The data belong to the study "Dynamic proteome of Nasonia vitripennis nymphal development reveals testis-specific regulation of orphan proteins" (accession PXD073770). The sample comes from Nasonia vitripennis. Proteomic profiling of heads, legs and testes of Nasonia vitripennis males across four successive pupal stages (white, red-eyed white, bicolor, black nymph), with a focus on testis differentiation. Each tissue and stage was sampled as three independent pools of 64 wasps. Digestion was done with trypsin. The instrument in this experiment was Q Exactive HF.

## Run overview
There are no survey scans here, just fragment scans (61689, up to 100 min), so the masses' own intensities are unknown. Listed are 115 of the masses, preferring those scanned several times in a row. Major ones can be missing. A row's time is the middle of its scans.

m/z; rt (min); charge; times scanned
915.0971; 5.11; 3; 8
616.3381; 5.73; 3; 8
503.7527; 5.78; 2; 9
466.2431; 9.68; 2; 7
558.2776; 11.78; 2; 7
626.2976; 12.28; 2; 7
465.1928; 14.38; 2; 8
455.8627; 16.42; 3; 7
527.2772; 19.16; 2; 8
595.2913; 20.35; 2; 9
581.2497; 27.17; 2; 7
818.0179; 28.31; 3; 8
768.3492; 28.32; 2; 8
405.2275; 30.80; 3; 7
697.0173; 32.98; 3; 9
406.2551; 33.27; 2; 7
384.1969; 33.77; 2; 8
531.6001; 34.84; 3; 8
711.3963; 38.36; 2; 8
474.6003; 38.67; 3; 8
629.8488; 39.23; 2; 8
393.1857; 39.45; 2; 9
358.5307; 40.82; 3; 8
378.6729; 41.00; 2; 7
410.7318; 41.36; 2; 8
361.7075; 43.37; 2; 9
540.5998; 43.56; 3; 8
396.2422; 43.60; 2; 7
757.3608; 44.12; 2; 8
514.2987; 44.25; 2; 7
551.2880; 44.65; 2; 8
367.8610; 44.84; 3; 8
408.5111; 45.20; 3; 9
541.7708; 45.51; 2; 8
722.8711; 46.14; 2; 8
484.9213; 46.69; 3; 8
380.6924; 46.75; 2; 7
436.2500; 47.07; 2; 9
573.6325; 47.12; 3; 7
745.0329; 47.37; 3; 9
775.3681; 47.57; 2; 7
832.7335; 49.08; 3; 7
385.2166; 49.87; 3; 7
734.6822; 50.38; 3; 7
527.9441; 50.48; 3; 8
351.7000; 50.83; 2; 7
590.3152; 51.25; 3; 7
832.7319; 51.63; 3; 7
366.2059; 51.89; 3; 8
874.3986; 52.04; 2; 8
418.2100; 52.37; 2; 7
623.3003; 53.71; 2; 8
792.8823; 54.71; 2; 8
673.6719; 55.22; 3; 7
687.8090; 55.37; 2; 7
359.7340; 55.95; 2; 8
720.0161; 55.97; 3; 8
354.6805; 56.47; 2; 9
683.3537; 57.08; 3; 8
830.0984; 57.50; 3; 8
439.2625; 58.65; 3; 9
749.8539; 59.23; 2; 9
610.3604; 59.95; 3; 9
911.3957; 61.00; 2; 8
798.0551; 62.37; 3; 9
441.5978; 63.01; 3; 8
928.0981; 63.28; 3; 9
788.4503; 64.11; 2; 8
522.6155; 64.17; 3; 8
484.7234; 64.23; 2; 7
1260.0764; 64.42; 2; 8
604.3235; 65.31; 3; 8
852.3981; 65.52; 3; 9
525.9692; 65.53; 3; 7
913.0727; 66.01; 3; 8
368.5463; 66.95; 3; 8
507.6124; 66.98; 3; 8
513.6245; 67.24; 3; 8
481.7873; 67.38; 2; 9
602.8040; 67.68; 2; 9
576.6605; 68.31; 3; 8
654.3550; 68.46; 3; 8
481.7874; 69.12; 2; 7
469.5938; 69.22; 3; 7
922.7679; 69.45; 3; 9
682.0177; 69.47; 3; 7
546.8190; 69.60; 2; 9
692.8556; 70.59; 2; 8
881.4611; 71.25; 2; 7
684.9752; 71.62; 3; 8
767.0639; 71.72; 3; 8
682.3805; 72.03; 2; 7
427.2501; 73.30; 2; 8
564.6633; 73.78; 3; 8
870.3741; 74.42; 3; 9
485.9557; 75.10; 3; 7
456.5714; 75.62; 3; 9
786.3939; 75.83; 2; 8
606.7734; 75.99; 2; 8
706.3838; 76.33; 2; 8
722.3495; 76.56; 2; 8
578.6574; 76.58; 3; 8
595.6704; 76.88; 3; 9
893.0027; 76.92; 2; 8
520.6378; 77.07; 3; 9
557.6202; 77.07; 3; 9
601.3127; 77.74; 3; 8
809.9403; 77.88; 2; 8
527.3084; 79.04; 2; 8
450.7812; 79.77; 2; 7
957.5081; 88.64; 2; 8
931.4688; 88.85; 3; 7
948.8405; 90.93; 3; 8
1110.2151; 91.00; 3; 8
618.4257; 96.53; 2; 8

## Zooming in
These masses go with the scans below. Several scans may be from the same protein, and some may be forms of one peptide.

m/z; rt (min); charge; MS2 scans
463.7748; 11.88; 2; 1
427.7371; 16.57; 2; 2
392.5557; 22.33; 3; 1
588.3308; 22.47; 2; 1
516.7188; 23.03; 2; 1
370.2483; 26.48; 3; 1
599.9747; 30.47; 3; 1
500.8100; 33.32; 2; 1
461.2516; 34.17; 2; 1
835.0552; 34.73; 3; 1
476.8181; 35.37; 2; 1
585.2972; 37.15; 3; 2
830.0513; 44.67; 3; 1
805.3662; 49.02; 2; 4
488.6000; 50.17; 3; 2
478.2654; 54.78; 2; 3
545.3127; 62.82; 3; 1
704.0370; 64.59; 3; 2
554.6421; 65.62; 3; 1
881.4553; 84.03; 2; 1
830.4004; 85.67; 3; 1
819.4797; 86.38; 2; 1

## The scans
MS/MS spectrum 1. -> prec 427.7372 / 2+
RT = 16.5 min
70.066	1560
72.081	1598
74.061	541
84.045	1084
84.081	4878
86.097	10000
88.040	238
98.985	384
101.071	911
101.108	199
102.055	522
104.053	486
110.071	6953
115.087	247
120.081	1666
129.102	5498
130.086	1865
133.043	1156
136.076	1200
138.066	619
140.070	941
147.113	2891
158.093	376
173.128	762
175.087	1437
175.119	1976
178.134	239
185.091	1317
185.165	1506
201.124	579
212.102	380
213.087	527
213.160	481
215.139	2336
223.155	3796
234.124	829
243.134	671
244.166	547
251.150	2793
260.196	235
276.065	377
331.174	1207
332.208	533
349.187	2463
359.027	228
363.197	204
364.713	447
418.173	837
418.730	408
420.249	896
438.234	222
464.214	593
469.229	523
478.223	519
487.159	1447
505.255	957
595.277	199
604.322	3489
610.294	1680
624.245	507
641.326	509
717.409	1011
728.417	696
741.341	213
Peak labels:
86.097 → L/I immonium
110.071 → H immonium
223.155 → a2
604.322 → y5
251.150 → b2
175.119 → y1
72.081 → V immonium
84.045 → Q-NH3 immonium
717.409 → y6
505.255 → y4
101.071 → Q immonium
332.208 → b3-H2O
104.053 → M immonium
418.730 → parent-H2O++
158.093 → y1-NH3
Putative peptide: HLVQAMR 0.95

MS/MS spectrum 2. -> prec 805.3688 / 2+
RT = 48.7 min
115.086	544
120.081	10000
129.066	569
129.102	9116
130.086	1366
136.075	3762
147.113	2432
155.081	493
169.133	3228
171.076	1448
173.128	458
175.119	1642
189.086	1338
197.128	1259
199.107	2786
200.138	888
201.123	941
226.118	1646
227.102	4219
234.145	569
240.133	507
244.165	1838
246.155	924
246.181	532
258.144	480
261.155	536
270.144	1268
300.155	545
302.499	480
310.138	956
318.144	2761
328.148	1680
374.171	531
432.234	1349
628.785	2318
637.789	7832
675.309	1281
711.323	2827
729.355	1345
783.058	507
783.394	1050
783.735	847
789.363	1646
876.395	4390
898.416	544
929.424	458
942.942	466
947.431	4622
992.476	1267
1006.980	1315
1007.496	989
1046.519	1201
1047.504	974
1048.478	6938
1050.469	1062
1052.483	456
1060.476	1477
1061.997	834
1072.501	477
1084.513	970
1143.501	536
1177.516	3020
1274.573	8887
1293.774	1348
Peak labels:
120.081 → F immonium
1274.573 → y11
637.789 → y11++
1048.478 → y9
947.431 → y8
876.395 → y7
227.102 → int(PE)
1177.516 → y10
711.323 → y12++
199.107 → int(PE-CO)
318.144 → b3-H2O
628.785 → y11-H2O++
328.148 → int(PET)
789.363 → y6
175.119 → y1
171.076 → b2-H2O
432.234 → y3
189.086 → b2
310.138 → int(PET-H2O)
246.155 → y2
374.171 → int(FPE)
929.424 → y8-H2O
Putative peptide: STFPETASNNEWAR 0.99

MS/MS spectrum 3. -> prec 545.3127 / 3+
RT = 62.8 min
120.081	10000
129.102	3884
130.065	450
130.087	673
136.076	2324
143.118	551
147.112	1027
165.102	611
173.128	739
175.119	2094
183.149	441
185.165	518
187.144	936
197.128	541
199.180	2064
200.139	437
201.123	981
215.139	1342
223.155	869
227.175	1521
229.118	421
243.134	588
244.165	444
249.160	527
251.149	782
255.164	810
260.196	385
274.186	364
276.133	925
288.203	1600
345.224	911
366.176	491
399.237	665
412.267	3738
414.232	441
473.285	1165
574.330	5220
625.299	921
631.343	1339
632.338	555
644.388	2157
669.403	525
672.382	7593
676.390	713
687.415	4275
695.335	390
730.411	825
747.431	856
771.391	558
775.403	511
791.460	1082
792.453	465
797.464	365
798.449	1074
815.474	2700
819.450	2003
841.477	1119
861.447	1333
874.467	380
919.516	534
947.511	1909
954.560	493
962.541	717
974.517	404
Peak labels:
120.081 → F immonium
672.382 → b6
574.330 → y5
687.415 → y6
412.267 → b4
815.474 → y7
136.076 → Y immonium
644.388 → a6
175.119 → y1
819.450 → b7
947.511 → b8
215.139 → int(LT)
473.285 → y4
791.460 → a7
798.449 → y7-NH3
187.144 → int(LT-CO)
276.133 → int(FQ)
345.224 → y3
730.411 → b13++
255.164 → b5++
962.541 → y8
399.237 → y7-H2O++
197.128 → int(LT-H2O)
919.516 → a8
669.403 → y6-H2O
414.232 → int(LTQA)
797.464 → y7-H2O
274.186 → y2
Putative peptide: RALAPYFQLTQAVR 0.99

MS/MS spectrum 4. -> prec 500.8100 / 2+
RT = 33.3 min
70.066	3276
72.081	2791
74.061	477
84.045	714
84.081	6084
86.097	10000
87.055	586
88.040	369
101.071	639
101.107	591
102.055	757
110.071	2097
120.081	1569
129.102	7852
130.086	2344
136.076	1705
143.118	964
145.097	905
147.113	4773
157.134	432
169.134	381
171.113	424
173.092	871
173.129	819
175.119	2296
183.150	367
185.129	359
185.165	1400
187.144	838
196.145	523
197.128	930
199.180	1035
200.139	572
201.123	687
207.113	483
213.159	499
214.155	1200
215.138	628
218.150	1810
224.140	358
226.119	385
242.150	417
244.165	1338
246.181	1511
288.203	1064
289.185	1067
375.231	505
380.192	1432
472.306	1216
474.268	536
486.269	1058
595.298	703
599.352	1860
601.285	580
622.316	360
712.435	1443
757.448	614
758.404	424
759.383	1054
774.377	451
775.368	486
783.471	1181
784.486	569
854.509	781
Peak labels:
86.097 → L/I immonium
129.102 → y1-H2O
84.081 → K-NH3 immonium
147.113 → y1
130.086 → y1-NH3
599.352 → b5
218.150 → y2
712.435 → b6
783.471 → b7
289.185 → y3
486.269 → b4
854.509 → b8
201.123 → y2-NH3
101.107 → K immonium
200.139 → y2-H2O
74.061 → T immonium
88.040 → D immonium
Putative peptide: RTIDLIAAK 0.99

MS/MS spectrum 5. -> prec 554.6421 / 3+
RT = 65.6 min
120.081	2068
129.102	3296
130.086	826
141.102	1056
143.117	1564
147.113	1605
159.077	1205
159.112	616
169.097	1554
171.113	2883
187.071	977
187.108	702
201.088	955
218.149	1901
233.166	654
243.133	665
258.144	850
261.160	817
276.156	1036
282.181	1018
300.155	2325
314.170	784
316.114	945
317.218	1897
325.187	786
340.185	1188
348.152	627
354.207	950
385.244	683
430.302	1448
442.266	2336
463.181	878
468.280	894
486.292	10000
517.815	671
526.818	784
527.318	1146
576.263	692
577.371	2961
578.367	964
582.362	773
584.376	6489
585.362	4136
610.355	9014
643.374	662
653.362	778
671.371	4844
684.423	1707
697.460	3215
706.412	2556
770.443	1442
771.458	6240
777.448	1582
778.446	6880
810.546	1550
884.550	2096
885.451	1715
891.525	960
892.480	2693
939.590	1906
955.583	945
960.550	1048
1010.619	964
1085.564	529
Peak labels:
671.371 → b7
129.102 → y1-H2O
577.371 → y5
892.480 → y8
706.412 → y6
120.081 → F immonium
218.149 → y2
317.218 → y3
147.113 → y1
777.448 → y7
430.302 → y4
770.443 → b8
527.318 → b5
141.102 → b3-H2O++
282.181 → b3-NH3
316.114 → int(DAE)
463.181 → int(DAEF)
130.086 → y1-NH3
653.362 → b7-H2O
643.374 → a7
159.112 → y3++
Putative peptide: KLGLDSGVDAEFIVAK 0.99
Probable co-eluting peptide: KAELPAPALSVVPLEK/3 at m/z 554.67, with y2 276.156, b4 442.266, y4 486.292, y5 585.362, b6 610.355, y6 684.423, y7 771.458, b8 778.446, y8 884.550, b9 891.525, y9 955.583

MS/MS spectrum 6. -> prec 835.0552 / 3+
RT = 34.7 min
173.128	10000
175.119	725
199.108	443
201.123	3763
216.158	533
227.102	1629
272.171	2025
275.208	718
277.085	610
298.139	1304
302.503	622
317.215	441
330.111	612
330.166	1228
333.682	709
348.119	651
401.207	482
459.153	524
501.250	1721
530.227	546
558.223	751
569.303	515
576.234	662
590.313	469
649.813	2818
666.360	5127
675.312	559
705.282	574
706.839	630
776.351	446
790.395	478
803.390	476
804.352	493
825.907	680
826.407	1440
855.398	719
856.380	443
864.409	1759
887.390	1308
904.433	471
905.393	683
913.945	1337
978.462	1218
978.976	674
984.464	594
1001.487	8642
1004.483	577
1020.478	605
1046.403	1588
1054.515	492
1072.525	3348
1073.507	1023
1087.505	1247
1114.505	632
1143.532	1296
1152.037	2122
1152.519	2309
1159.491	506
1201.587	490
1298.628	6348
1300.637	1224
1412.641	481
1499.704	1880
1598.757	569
Peak labels:
173.128 → a2
1001.487 → y9
1298.628 → y12
201.123 → b2
1072.525 → y10
649.813 → y12++
1152.037 → y21++
1499.704 → y14
864.409 → y16++
501.250 → y9++
227.102 → int(PE)
913.945 → y17++
887.390 → b8-H2O
298.139 → int(PEA)
1087.505 → y20++
330.166 → b3
978.462 → y18++
855.398 → y16-H2O++
275.208 → y2
905.393 → b8
706.839 → y13++
277.085 → int(M[Oxidation]E)
984.464 → y9-NH3
1598.757 → y15
530.227 → b5-H2O
1054.515 → y10-H2O
1201.587 → y11
401.207 → b4
1412.641 → y13
790.395 → y7
904.433 → y8
776.351 → b7
199.108 → int(PE-CO)
Putative peptide: TVEAM[Oxidation]EVEVSNPEAPNGEEAEKK 0.99

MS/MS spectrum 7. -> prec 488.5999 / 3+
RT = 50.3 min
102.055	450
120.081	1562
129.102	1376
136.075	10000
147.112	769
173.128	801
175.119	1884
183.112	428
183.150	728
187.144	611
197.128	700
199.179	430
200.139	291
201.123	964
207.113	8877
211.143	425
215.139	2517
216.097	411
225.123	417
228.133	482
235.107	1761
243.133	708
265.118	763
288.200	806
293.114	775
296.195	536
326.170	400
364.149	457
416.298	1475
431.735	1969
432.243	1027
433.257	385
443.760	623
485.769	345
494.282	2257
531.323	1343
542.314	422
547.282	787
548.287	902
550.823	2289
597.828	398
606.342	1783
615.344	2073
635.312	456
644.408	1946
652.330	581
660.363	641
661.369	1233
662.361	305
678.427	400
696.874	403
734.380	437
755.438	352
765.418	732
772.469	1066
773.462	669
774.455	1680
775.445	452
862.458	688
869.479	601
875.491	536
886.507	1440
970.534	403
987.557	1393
Peak labels:
136.075 → Y immonium
207.113 → a2
215.139 → int(LT)
550.823 → y9++
494.282 → y8++
615.344 → y10++
644.408 → y5
175.119 → y1
606.342 → y10-H2O++
235.107 → b2
416.298 → y3
886.507 → y7
987.557 → y8
531.323 → y4
772.469 → y6
288.200 → y2
293.114 → int(YE)
265.118 → int(YE-CO)
243.133 → int(EL)
197.128 → int(LT-H2O)
443.760 → y7++
187.144 → int(LT-CO)
869.479 → y7-NH3
364.149 → b3
102.055 → E immonium
542.314 → y9-NH3++
225.123 → int(EL-H2O)
216.097 → int(TN)
696.874 → y11++
970.534 → y8-NH3
755.438 → y6-NH3
485.769 → y8-NH3++
200.139 → y3-NH3++
Putative peptide: AYELTNQLDKIR 0.99

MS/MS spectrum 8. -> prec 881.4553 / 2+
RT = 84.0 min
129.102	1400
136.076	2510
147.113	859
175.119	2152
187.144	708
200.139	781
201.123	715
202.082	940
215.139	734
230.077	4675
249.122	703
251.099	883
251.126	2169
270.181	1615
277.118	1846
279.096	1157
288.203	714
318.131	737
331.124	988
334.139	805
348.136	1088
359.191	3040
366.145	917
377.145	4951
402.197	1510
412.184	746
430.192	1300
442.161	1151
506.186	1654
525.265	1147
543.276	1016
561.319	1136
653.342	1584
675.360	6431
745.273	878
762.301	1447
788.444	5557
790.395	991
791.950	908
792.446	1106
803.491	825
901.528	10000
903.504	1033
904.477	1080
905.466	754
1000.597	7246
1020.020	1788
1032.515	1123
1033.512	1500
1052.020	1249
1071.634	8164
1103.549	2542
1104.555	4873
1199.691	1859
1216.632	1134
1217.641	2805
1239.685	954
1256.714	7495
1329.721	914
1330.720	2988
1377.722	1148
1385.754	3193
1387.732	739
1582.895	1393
Peak labels:
901.528 → y7
1071.634 → y9
1256.714 → y11
1000.597 → y8
675.360 → y5
788.444 → y6
377.145 → b3
230.077 → b2
1385.754 → y12
175.119 → y1
1199.691 → y10
277.118 → int(FE)
506.186 → b4
762.301 → b7
561.319 → y4
1239.685 → y11-NH3
202.082 → a2
745.273 → b7-NH3
334.139 → int(FEG)
288.203 → y2
249.122 → int(FE-CO)
Putative peptide: NDFEGQAVLINC[Carbamidomethyl]LLR 0.99
Probable co-eluting peptide: TGDGVLIAEIDLNLC[Carbamidomethyl]R/2 at m/z 879.96, with b4 331.124, b5 430.192, b6 543.276, y8 1032.515, y9 1103.549, y10 1216.632, y11 1329.721

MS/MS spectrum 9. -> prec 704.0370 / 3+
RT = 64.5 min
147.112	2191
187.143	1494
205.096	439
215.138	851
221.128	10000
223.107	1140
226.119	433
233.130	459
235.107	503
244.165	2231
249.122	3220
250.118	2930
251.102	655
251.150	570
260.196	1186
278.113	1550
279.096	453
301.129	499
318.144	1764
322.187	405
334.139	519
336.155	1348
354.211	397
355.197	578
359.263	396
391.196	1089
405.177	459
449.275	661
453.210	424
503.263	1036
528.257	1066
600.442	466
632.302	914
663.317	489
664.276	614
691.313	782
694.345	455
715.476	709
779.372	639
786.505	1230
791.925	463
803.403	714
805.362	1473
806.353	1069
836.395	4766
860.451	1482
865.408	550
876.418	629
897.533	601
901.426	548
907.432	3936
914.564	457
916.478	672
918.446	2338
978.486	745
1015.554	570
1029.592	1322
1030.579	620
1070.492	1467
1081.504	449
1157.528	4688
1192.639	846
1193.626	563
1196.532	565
Peak labels:
250.118 → a2
918.446 → b7
147.112 → y1
278.113 → b2
860.451 → y14++
805.362 → b6
1029.592 → y9
786.505 → y7
260.196 → y2
391.196 → b3
528.257 → b4
1192.639 → y10
691.313 → b5
715.476 → y6
449.275 → y8-NH3++
876.418 → b14++
897.533 → y8-NH3
1196.532 → b9
901.426 → b7-NH3
600.442 → y5
791.925 → y13++
914.564 → y8
1081.504 → b8
359.263 → y3
Putative peptide: NYLHYNLYDQADKLVLK 0.99

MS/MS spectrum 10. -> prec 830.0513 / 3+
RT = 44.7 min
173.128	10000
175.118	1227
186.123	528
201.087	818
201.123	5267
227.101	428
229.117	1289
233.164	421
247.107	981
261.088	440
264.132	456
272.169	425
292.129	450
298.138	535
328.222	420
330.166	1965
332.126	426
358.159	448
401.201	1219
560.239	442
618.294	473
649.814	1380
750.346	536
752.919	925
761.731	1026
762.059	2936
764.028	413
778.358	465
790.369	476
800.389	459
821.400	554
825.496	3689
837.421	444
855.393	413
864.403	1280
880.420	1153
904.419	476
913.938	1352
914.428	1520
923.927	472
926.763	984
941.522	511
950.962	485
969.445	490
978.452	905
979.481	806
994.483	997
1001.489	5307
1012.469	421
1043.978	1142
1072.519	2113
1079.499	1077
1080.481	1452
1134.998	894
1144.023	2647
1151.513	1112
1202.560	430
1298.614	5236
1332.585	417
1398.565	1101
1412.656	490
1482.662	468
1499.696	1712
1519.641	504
Peak labels:
173.128 → a2
1001.489 → y9
201.123 → b2
1298.614 → y12
1144.023 → y21++
1072.519 → y10
330.166 → b3
1499.696 → y14
649.814 → y12++
913.938 → y17++
229.117 → int(VE)
864.403 → y16++
401.201 → b4
1043.978 → y19++
1079.499 → y20++
978.452 → y18++
1134.998 → y21-H2O++
201.087 → int(EA)
750.346 → y14++
298.138 → int(PEA)
969.445 → y18-H2O++
1412.656 → y13
904.419 → y8
1482.662 → y14-NH3
358.159 → int(EVE)
261.088 → int(ME)
227.101 → int(PE)
332.126 → int(EAM)
855.393 → y16-H2O++
Putative peptide: TVEAMEVEVSNPEAPNGEEAEKK at M+1 0.90

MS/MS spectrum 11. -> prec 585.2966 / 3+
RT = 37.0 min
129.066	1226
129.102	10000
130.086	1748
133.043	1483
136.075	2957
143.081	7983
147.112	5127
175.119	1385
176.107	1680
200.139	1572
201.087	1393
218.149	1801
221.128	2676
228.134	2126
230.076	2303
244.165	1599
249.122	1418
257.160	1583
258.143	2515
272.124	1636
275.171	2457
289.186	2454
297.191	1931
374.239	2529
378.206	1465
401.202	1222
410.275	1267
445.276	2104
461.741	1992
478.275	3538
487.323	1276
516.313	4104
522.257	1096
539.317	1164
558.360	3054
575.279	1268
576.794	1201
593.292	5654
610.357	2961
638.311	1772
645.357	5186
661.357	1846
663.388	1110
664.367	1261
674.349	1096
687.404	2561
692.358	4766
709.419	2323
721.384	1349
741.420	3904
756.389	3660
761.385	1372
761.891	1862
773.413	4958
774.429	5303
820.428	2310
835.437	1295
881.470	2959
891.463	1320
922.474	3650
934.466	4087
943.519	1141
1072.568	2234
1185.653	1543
Peak labels:
129.102 → y1-H2O
593.292 → b5
774.429 → y7
147.112 → y1
692.358 → b6
934.466 → y8
558.360 → y5
136.075 → Y immonium
687.404 → y6
374.239 → y3
258.143 → y2-NH3
275.171 → y2
820.428 → b7
130.086 → y1-NH3
244.165 → y4++
257.160 → y2-H2O
133.043 → C(cam) immonium
487.323 → y4
575.279 → b5-H2O
664.367 → a6
401.202 → int(TEAV)
522.257 → b4
674.349 → b6-H2O
Putative peptide: KYTEAVQC[Carbamidomethyl]SEALVQK 0.99

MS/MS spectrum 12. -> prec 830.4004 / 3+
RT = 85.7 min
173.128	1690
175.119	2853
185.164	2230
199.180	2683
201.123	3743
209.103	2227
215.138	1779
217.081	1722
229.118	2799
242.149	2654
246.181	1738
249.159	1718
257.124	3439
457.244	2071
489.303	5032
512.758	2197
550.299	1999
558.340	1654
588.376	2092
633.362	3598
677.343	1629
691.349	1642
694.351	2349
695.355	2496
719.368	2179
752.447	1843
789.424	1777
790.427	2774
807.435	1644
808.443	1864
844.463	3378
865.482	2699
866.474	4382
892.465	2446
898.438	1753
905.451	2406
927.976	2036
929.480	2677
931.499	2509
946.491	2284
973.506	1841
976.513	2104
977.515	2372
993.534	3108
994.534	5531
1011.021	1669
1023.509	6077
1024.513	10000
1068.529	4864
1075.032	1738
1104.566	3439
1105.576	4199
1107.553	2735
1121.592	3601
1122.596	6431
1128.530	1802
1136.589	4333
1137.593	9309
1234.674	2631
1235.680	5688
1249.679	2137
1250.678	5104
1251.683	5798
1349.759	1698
Peak labels:
1024.513 → b9-H2O isotope
1023.509 → b9-H2O
844.463 → y8
175.119 → y1
973.506 → y9
558.340 → y5
Putative peptide: EALLAWVEEPMDMEGTQAAIQR at M+1 0.60

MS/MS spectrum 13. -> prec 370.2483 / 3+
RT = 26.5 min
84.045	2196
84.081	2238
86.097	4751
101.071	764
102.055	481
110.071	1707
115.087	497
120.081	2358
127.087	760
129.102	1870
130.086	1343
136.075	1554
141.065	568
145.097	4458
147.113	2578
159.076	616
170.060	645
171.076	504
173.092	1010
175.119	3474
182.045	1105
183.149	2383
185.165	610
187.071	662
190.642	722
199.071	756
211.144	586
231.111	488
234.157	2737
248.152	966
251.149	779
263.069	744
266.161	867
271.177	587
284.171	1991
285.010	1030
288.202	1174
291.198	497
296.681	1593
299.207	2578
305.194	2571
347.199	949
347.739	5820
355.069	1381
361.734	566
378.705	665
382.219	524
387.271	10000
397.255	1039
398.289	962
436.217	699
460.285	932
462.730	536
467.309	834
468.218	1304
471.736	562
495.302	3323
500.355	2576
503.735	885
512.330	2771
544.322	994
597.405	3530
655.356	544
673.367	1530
Peak labels:
387.271 → y3
86.097 → L/I immonium
597.405 → y5
175.119 → y1
495.302 → b4-NH3
512.330 → b4
299.207 → y5++
500.355 → y4
305.194 → b5++
183.149 → int(PI-CO)
84.081 → K-NH3 immonium
296.681 → b5-NH3++
288.202 → y2
248.152 → b4-NH3++
398.289 → b3
190.642 → b3-H2O++
271.177 → y2-NH3
211.144 → int(PI)
361.734 → b6++
Putative peptide: RKLNPIVLR 0.99

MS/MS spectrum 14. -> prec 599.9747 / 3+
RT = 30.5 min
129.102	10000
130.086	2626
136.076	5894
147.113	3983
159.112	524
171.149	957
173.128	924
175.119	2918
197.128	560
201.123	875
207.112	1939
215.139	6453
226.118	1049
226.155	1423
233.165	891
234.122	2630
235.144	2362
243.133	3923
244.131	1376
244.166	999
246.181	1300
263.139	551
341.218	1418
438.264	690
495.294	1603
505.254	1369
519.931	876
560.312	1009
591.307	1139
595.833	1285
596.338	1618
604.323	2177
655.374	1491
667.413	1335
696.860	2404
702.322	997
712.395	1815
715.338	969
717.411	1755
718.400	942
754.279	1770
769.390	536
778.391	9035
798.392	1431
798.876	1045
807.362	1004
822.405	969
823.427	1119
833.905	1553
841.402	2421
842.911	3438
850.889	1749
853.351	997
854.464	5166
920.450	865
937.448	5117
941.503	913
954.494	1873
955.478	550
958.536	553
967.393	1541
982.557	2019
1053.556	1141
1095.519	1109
Relative to scan 1, this peptide measures about 943.44 Da heavier. The peaks in common include scan 1's y1, y4, y5 and y6.
Peak labels:
778.391 → y13++
215.139 → a2
136.076 → Y immonium
854.464 → y7
243.133 → b2
842.911 → y14++
175.119 → y1
696.860 → y12++
604.323 → y5
982.557 → y8
717.411 → y6
596.338 → y10++ isotope
833.905 → y14-H2O++
341.218 → int(LVQ)
505.254 → y4
595.833 → y10++
560.312 → y9++
769.390 → y13-H2O++
Putative peptide: LEYSDAHKHLVQAMR 0.99

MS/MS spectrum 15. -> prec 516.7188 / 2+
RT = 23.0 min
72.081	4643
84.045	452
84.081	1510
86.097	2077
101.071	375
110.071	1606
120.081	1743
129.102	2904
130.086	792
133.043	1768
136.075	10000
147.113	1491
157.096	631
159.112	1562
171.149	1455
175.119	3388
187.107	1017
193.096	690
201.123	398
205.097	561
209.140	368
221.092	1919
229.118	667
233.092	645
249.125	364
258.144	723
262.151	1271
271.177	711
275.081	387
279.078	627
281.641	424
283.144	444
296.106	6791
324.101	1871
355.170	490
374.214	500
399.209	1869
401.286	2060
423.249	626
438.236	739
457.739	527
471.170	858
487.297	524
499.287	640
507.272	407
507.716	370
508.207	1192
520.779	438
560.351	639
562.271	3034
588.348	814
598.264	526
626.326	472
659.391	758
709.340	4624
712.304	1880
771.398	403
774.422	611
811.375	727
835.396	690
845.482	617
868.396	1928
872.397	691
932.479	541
Peak labels:
136.075 → Y immonium
296.106 → a2
709.340 → y5
175.119 → y1
562.271 → y4
324.101 → b2
399.209 → y3
133.043 → a1
120.081 → F immonium
110.071 → H immonium
262.151 → y2
508.207 → parent-NH3++
471.170 → b3
872.397 → y6
355.170 → y5++
281.641 → y4++
507.716 → parent-H2O++
Putative peptide: C[Carbamidomethyl]YFYHSR 0.90
Probable co-eluting peptide: YGVNC[Carbamidomethyl]YQK/2 at m/z 516.23, with y1 147.113, b2 221.092, y3 438.236, y4 598.264, y5 712.304, y6 811.375, y7 868.396

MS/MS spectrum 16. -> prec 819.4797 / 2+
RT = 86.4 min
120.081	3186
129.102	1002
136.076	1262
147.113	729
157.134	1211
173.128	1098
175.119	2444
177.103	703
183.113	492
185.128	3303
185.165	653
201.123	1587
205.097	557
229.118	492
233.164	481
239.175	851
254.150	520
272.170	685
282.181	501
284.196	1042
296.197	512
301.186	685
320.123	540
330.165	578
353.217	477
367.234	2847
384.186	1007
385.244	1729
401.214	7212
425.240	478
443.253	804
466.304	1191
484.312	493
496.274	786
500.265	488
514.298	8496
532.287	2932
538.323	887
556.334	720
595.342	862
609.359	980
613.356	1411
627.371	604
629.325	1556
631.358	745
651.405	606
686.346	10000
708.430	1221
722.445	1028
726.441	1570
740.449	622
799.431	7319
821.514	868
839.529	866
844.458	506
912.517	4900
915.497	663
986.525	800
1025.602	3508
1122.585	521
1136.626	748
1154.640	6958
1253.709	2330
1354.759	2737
Peak labels:
686.346 → y6
514.298 → y4
799.431 → y7
401.214 → y3
1154.640 → y10
912.517 → y8
1025.602 → y9
185.128 → b2
367.234 → b4-H2O
1354.759 → y12
175.119 → y1
1253.709 → y11
385.244 → b4
201.123 → int(VT)
726.441 → b7
629.325 → y5
613.356 → b6
708.430 → b7-H2O
157.134 → a2
466.304 → b5-H2O
173.128 → int(VT-CO)
284.196 → b3
384.186 → y3-NH3
821.514 → b8-H2O
839.529 → b8
595.342 → b6-H2O
443.253 → int(TVEL)
1136.626 → y10-H2O
330.165 → int(TVE)
484.312 → b5
183.113 → int(VT-H2O)
229.118 → int(VE)
Putative peptide: LAVTVELLLGDIPER 0.99

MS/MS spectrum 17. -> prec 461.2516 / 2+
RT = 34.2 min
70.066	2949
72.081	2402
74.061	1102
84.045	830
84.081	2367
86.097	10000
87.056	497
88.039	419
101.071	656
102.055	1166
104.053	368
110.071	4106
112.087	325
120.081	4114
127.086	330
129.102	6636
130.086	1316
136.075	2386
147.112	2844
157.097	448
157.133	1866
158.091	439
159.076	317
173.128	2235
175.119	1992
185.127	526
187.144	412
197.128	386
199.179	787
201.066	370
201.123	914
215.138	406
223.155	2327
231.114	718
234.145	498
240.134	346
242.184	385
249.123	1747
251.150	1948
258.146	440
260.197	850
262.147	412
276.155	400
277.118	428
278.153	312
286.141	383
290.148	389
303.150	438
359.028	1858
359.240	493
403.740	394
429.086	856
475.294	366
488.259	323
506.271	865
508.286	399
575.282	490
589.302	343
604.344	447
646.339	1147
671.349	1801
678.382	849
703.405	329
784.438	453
Peak labels:
86.097 → L/I immonium
110.071 → H immonium
136.075 → Y immonium
223.155 → a2
175.119 → y1
251.150 → b2
671.349 → y5
784.438 → y6
158.091 → y1-NH3
508.286 → y4
112.087 → R-NH3 immonium
Putative peptide: HLYYLGR 0.98

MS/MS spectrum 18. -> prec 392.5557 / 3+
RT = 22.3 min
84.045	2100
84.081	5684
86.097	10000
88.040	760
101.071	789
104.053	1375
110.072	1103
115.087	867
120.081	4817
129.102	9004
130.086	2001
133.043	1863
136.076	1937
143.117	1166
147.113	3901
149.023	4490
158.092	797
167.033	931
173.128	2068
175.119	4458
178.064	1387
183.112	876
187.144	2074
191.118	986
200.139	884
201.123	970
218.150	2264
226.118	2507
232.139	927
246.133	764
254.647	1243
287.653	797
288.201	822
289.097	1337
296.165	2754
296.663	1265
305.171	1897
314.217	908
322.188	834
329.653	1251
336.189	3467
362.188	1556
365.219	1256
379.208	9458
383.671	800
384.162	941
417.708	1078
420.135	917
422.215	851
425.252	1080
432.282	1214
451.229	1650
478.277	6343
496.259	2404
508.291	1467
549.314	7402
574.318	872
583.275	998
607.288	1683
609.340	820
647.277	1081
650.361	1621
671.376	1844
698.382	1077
Peak labels:
379.208 → y3
549.314 → y5
478.277 → y4
84.081 → K-NH3 immonium
120.081 → F immonium
175.119 → y1
84.045 → Q-NH3 immonium
305.171 → b6-H2O++
650.361 → y6
508.291 → b5-H2O
254.647 → b5-H2O++
425.252 → b4
698.382 → b7
200.139 → b2
183.112 → b2-NH3
322.188 → y2
609.340 → b6-H2O
158.092 → y1-NH3
101.071 → Q immonium
Putative peptide: KAPQTTAVGFR 0.99

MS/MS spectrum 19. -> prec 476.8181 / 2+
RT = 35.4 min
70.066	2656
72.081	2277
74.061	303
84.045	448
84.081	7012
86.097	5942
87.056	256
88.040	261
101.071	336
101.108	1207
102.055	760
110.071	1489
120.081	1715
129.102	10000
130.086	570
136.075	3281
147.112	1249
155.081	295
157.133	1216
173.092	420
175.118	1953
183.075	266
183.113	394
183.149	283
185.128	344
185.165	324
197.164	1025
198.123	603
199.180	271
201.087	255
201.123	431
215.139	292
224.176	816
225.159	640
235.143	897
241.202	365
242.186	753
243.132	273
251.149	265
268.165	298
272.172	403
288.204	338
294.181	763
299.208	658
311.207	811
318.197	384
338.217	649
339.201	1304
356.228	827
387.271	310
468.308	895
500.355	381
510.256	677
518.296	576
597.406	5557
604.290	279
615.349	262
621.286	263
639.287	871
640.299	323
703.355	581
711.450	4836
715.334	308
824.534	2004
Compared with scan 13, this peptide measures about 156.10 Da lighter. Recurring here: that scan's y1, y2, y3, y4, y5 and y5++. Moved by the same mass: that scan's b3 to 242.186 (b2 here), b4 to 356.228 (b3 here).
Peak labels:
84.081 → K-NH3 immonium
86.097 → L/I immonium
597.406 → y5
711.450 → y6
70.066 → P immonium
72.081 → V immonium
824.534 → y7
175.118 → y1
339.201 → b3-NH3
101.108 → a1
468.308 → parent-NH3++
356.228 → b3
224.176 → b2-H2O
242.186 → b2
299.208 → y5++
338.217 → b3-H2O
225.159 → b2-NH3
500.355 → y4
288.204 → y2
387.271 → y3
87.056 → N immonium
Putative peptide: KLNPIVLR 0.99

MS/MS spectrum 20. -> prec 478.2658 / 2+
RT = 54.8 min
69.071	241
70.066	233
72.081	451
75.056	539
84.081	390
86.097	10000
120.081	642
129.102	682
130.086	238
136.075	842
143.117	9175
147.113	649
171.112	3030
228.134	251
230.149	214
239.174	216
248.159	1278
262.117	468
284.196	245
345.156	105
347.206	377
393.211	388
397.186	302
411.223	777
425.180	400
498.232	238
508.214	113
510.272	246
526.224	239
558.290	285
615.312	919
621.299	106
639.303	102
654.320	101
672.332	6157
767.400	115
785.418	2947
Peak labels:
86.097 → L/I immonium
143.117 → a2
672.332 → y6
171.112 → b2
785.418 → y7
248.159 → y2
615.312 → y5
136.075 → Y immonium
411.223 → y3
129.102 → y1-H2O
147.113 → y1
120.081 → F immonium
262.117 → int(GGF)
425.180 → int(GGFY)
84.081 → K-NH3 immonium
393.211 → y7++
558.290 → y4
228.134 → int(IGG)
284.196 → b3
130.086 → y1-NH3
230.149 → y2-H2O
767.400 → y7-H2O
654.320 → y6-H2O
Putative peptide: GIIGGFYTK 0.99

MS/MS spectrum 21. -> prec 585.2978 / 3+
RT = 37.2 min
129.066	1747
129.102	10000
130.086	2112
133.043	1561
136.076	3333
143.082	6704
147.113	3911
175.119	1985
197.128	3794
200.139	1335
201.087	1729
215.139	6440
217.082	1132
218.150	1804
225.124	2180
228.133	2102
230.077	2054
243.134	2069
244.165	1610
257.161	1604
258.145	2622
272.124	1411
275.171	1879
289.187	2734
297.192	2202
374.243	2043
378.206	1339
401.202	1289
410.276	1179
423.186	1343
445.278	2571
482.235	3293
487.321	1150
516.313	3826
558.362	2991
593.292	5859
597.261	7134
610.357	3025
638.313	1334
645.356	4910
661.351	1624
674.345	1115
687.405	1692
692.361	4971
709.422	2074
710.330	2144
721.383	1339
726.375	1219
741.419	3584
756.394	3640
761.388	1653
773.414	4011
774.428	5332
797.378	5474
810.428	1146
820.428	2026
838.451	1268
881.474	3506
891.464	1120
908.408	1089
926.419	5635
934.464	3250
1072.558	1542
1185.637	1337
The same precursor as scan 11 and at about the same time. The peaks in common include that scan's y2, y3, y4, y4++, y5, y6, y7 and y8.
Peak labels:
129.102 → y1-H2O
593.292 → b5
774.428 → y7
692.361 → b6
147.113 → y1
136.076 → Y immonium
934.464 → y8
558.362 → y5
258.145 → y2-NH3
130.086 → y1-NH3
374.243 → y3
820.428 → b7
275.171 → y2
687.405 → y6
244.165 → y4++
257.161 → y2-H2O
133.043 → C(cam) immonium
401.202 → int(TEAV)
487.321 → y4
674.345 → b6-H2O
Putative peptide: KYTEAVQC[Carbamidomethyl]SEALVQK 0.99

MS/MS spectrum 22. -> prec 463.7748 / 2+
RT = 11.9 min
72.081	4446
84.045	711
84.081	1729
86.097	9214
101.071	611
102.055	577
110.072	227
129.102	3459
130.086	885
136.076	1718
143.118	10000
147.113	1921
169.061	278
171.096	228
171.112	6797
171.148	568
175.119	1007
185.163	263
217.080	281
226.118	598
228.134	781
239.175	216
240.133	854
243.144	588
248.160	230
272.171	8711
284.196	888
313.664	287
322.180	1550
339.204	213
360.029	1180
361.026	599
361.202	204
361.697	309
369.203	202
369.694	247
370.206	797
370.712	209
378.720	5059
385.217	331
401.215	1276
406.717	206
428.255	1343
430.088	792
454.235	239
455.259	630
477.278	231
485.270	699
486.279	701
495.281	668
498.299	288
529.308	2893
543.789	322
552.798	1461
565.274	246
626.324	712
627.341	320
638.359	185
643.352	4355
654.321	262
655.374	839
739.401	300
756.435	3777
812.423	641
Peak labels:
143.118 → a2
86.097 → L/I immonium
272.171 → y2
171.112 → b2
378.720 → y6++
72.081 → V immonium
643.352 → y5
756.435 → y6
529.308 → y4
84.081 → K-NH3 immonium
322.180 → y5++
428.255 → y7++
401.215 → y3
175.119 → y1
284.196 → b3
655.374 → b6
370.206 → y6-NH3++
228.134 → int(LN)
626.324 → y5-NH3
84.045 → E-H2O immonium
485.270 → int(LNKE)
455.259 → parent-NH3++
243.144 → int(NK)
102.055 → E immonium
313.664 → y5-NH3++
Putative peptide: AVLNKEPR 0.99
Probable co-eluting peptide: IGQEIHTK/2 at m/z 463.26, with y1 147.113, y2 248.160, y3 385.217, y4 498.299, y5 627.341, y7 812.423

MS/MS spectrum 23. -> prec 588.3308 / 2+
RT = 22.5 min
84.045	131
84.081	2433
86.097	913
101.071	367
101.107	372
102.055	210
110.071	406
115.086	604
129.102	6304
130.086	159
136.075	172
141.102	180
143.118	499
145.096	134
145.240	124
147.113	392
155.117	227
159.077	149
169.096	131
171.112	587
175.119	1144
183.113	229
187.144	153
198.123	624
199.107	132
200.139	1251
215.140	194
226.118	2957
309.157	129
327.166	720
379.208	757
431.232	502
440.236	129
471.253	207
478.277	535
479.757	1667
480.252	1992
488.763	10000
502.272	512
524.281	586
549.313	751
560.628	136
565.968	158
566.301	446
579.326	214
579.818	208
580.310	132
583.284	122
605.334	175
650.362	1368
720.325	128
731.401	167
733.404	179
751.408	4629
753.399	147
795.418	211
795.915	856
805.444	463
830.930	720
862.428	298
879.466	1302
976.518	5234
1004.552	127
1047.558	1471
Same neutral mass as scan 18, at another charge and at about the same time. Recurring here: that scan's b2, y1, y3, y4, y5 and y6.
Peak labels:
488.763 → y9++
976.518 → y9
751.408 → y7
226.118 → int(PQ)
84.081 → K-NH3 immonium
480.252 → y9-NH3++
479.757 → y9-H2O++
1047.558 → y10
650.362 → y6
879.466 → y8
200.139 → b2
175.119 → y1
379.208 → y3
549.313 → y5
327.166 → int(PQT)
198.123 → int(PQ-CO)
171.112 → int(AV)
524.281 → y10++
478.277 → y4
431.232 → y8-H2O++
143.118 → int(AV-CO)
101.107 → a1
101.071 → Q immonium
183.113 → b2-NH3
579.326 → parent-H2O++
579.818 → parent-NH3++
141.102 → int(AP-CO)
733.404 → y7-H2O
169.096 → int(AP)
84.045 → Q-NH3 immonium
440.236 → y8++
309.157 → int(PQT-H2O)
Putative peptide: KAPQTTAVGFR 0.99

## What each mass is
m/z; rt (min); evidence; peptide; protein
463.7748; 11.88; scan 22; AVLNKEPR; PCI domain-containing protein (A0A7M7G7B9)
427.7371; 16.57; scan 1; HLVQAMR; PCI domain-containing protein (A0A7M7G7B9)
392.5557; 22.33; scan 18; KAPQTTAVGFR; PCI domain-containing protein (A0A7M7G7B9)
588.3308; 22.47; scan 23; KAPQTTAVGFR; PCI domain-containing protein (A0A7M7G7B9)
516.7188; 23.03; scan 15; C[Carbamidomethyl]YFYHSR; PCI domain-containing protein (A0A7M7G7B9)
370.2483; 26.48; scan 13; RKLNPIVLR; PCI domain-containing protein (A0A7M7G7B9)
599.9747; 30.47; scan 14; LEYSDAHKHLVQAMR; PCI domain-containing protein (A0A7M7G7B9)
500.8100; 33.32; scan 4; RTIDLIAAK; PCI domain-containing protein (A0A7M7G7B9)
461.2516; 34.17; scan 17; HLYYLGR; PCI domain-containing protein (A0A7M7G7B9)
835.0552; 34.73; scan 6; TVEAM[Oxidation]EVEVSNPEAPNGEEAEKK; PCI domain-containing protein (A0A7M7G7B9)
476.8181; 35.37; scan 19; KLNPIVLR; PCI domain-containing protein (A0A7M7G7B9)
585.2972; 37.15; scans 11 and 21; KYTEAVQC[Carbamidomethyl]SEALVQK; PCI domain-containing protein (A0A7M7G7B9)
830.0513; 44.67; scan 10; TVEAMEVEVSNPEAPNGEEAEKK at M+1; PCI domain-containing protein (A0A7M7G7B9)
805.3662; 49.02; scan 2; STFPETASNNEWAR; PCI domain-containing protein (A0A7M7G7B9)
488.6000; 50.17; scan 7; AYELTNQLDKIR; PCI domain-containing protein (A0A7M7G7B9)
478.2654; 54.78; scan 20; GIIGGFYTK; PCI domain-containing protein (A0A7M7G7B9)
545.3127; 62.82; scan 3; RALAPYFQLTQAVR; PCI domain-containing protein (A0A7M7G7B9)
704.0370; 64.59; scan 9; NYLHYNLYDQADKLVLK; PCI domain-containing protein (A0A7M7G7B9)
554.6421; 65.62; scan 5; KLGLDSGVDAEFIVAK; PCI domain-containing protein (A0A7M7G7B9)
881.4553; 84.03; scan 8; NDFEGQAVLINC[Carbamidomethyl]LLR; PCI domain-containing protein (A0A7M7G7B9)
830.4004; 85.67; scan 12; EALLAWVEEPMDMEGTQAAIQR at M+1 (uncertain); PCI domain-containing protein (A0A7M7G7B9), if the peptide is right
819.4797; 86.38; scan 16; LAVTVELLLGDIPER; PCI domain-containing protein (A0A7M7G7B9)

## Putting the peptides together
- Scans 1, 2, 3, 4, 5, 6, 7, 8, 9, 10, 11, 13, 14, 15, 16, 17, 18, 19, 20, 21, 22 and 23: 19 peptides of PCI domain-containing protein (100114055, A0A7M7G7B9). These scans cover residues 7-29, 49-56, 70-87, 143-157, 164-191, 205-257, 263-288, 294-308, 318-331 and 388-403 of its 497 residues. Scan 12 may belong here too.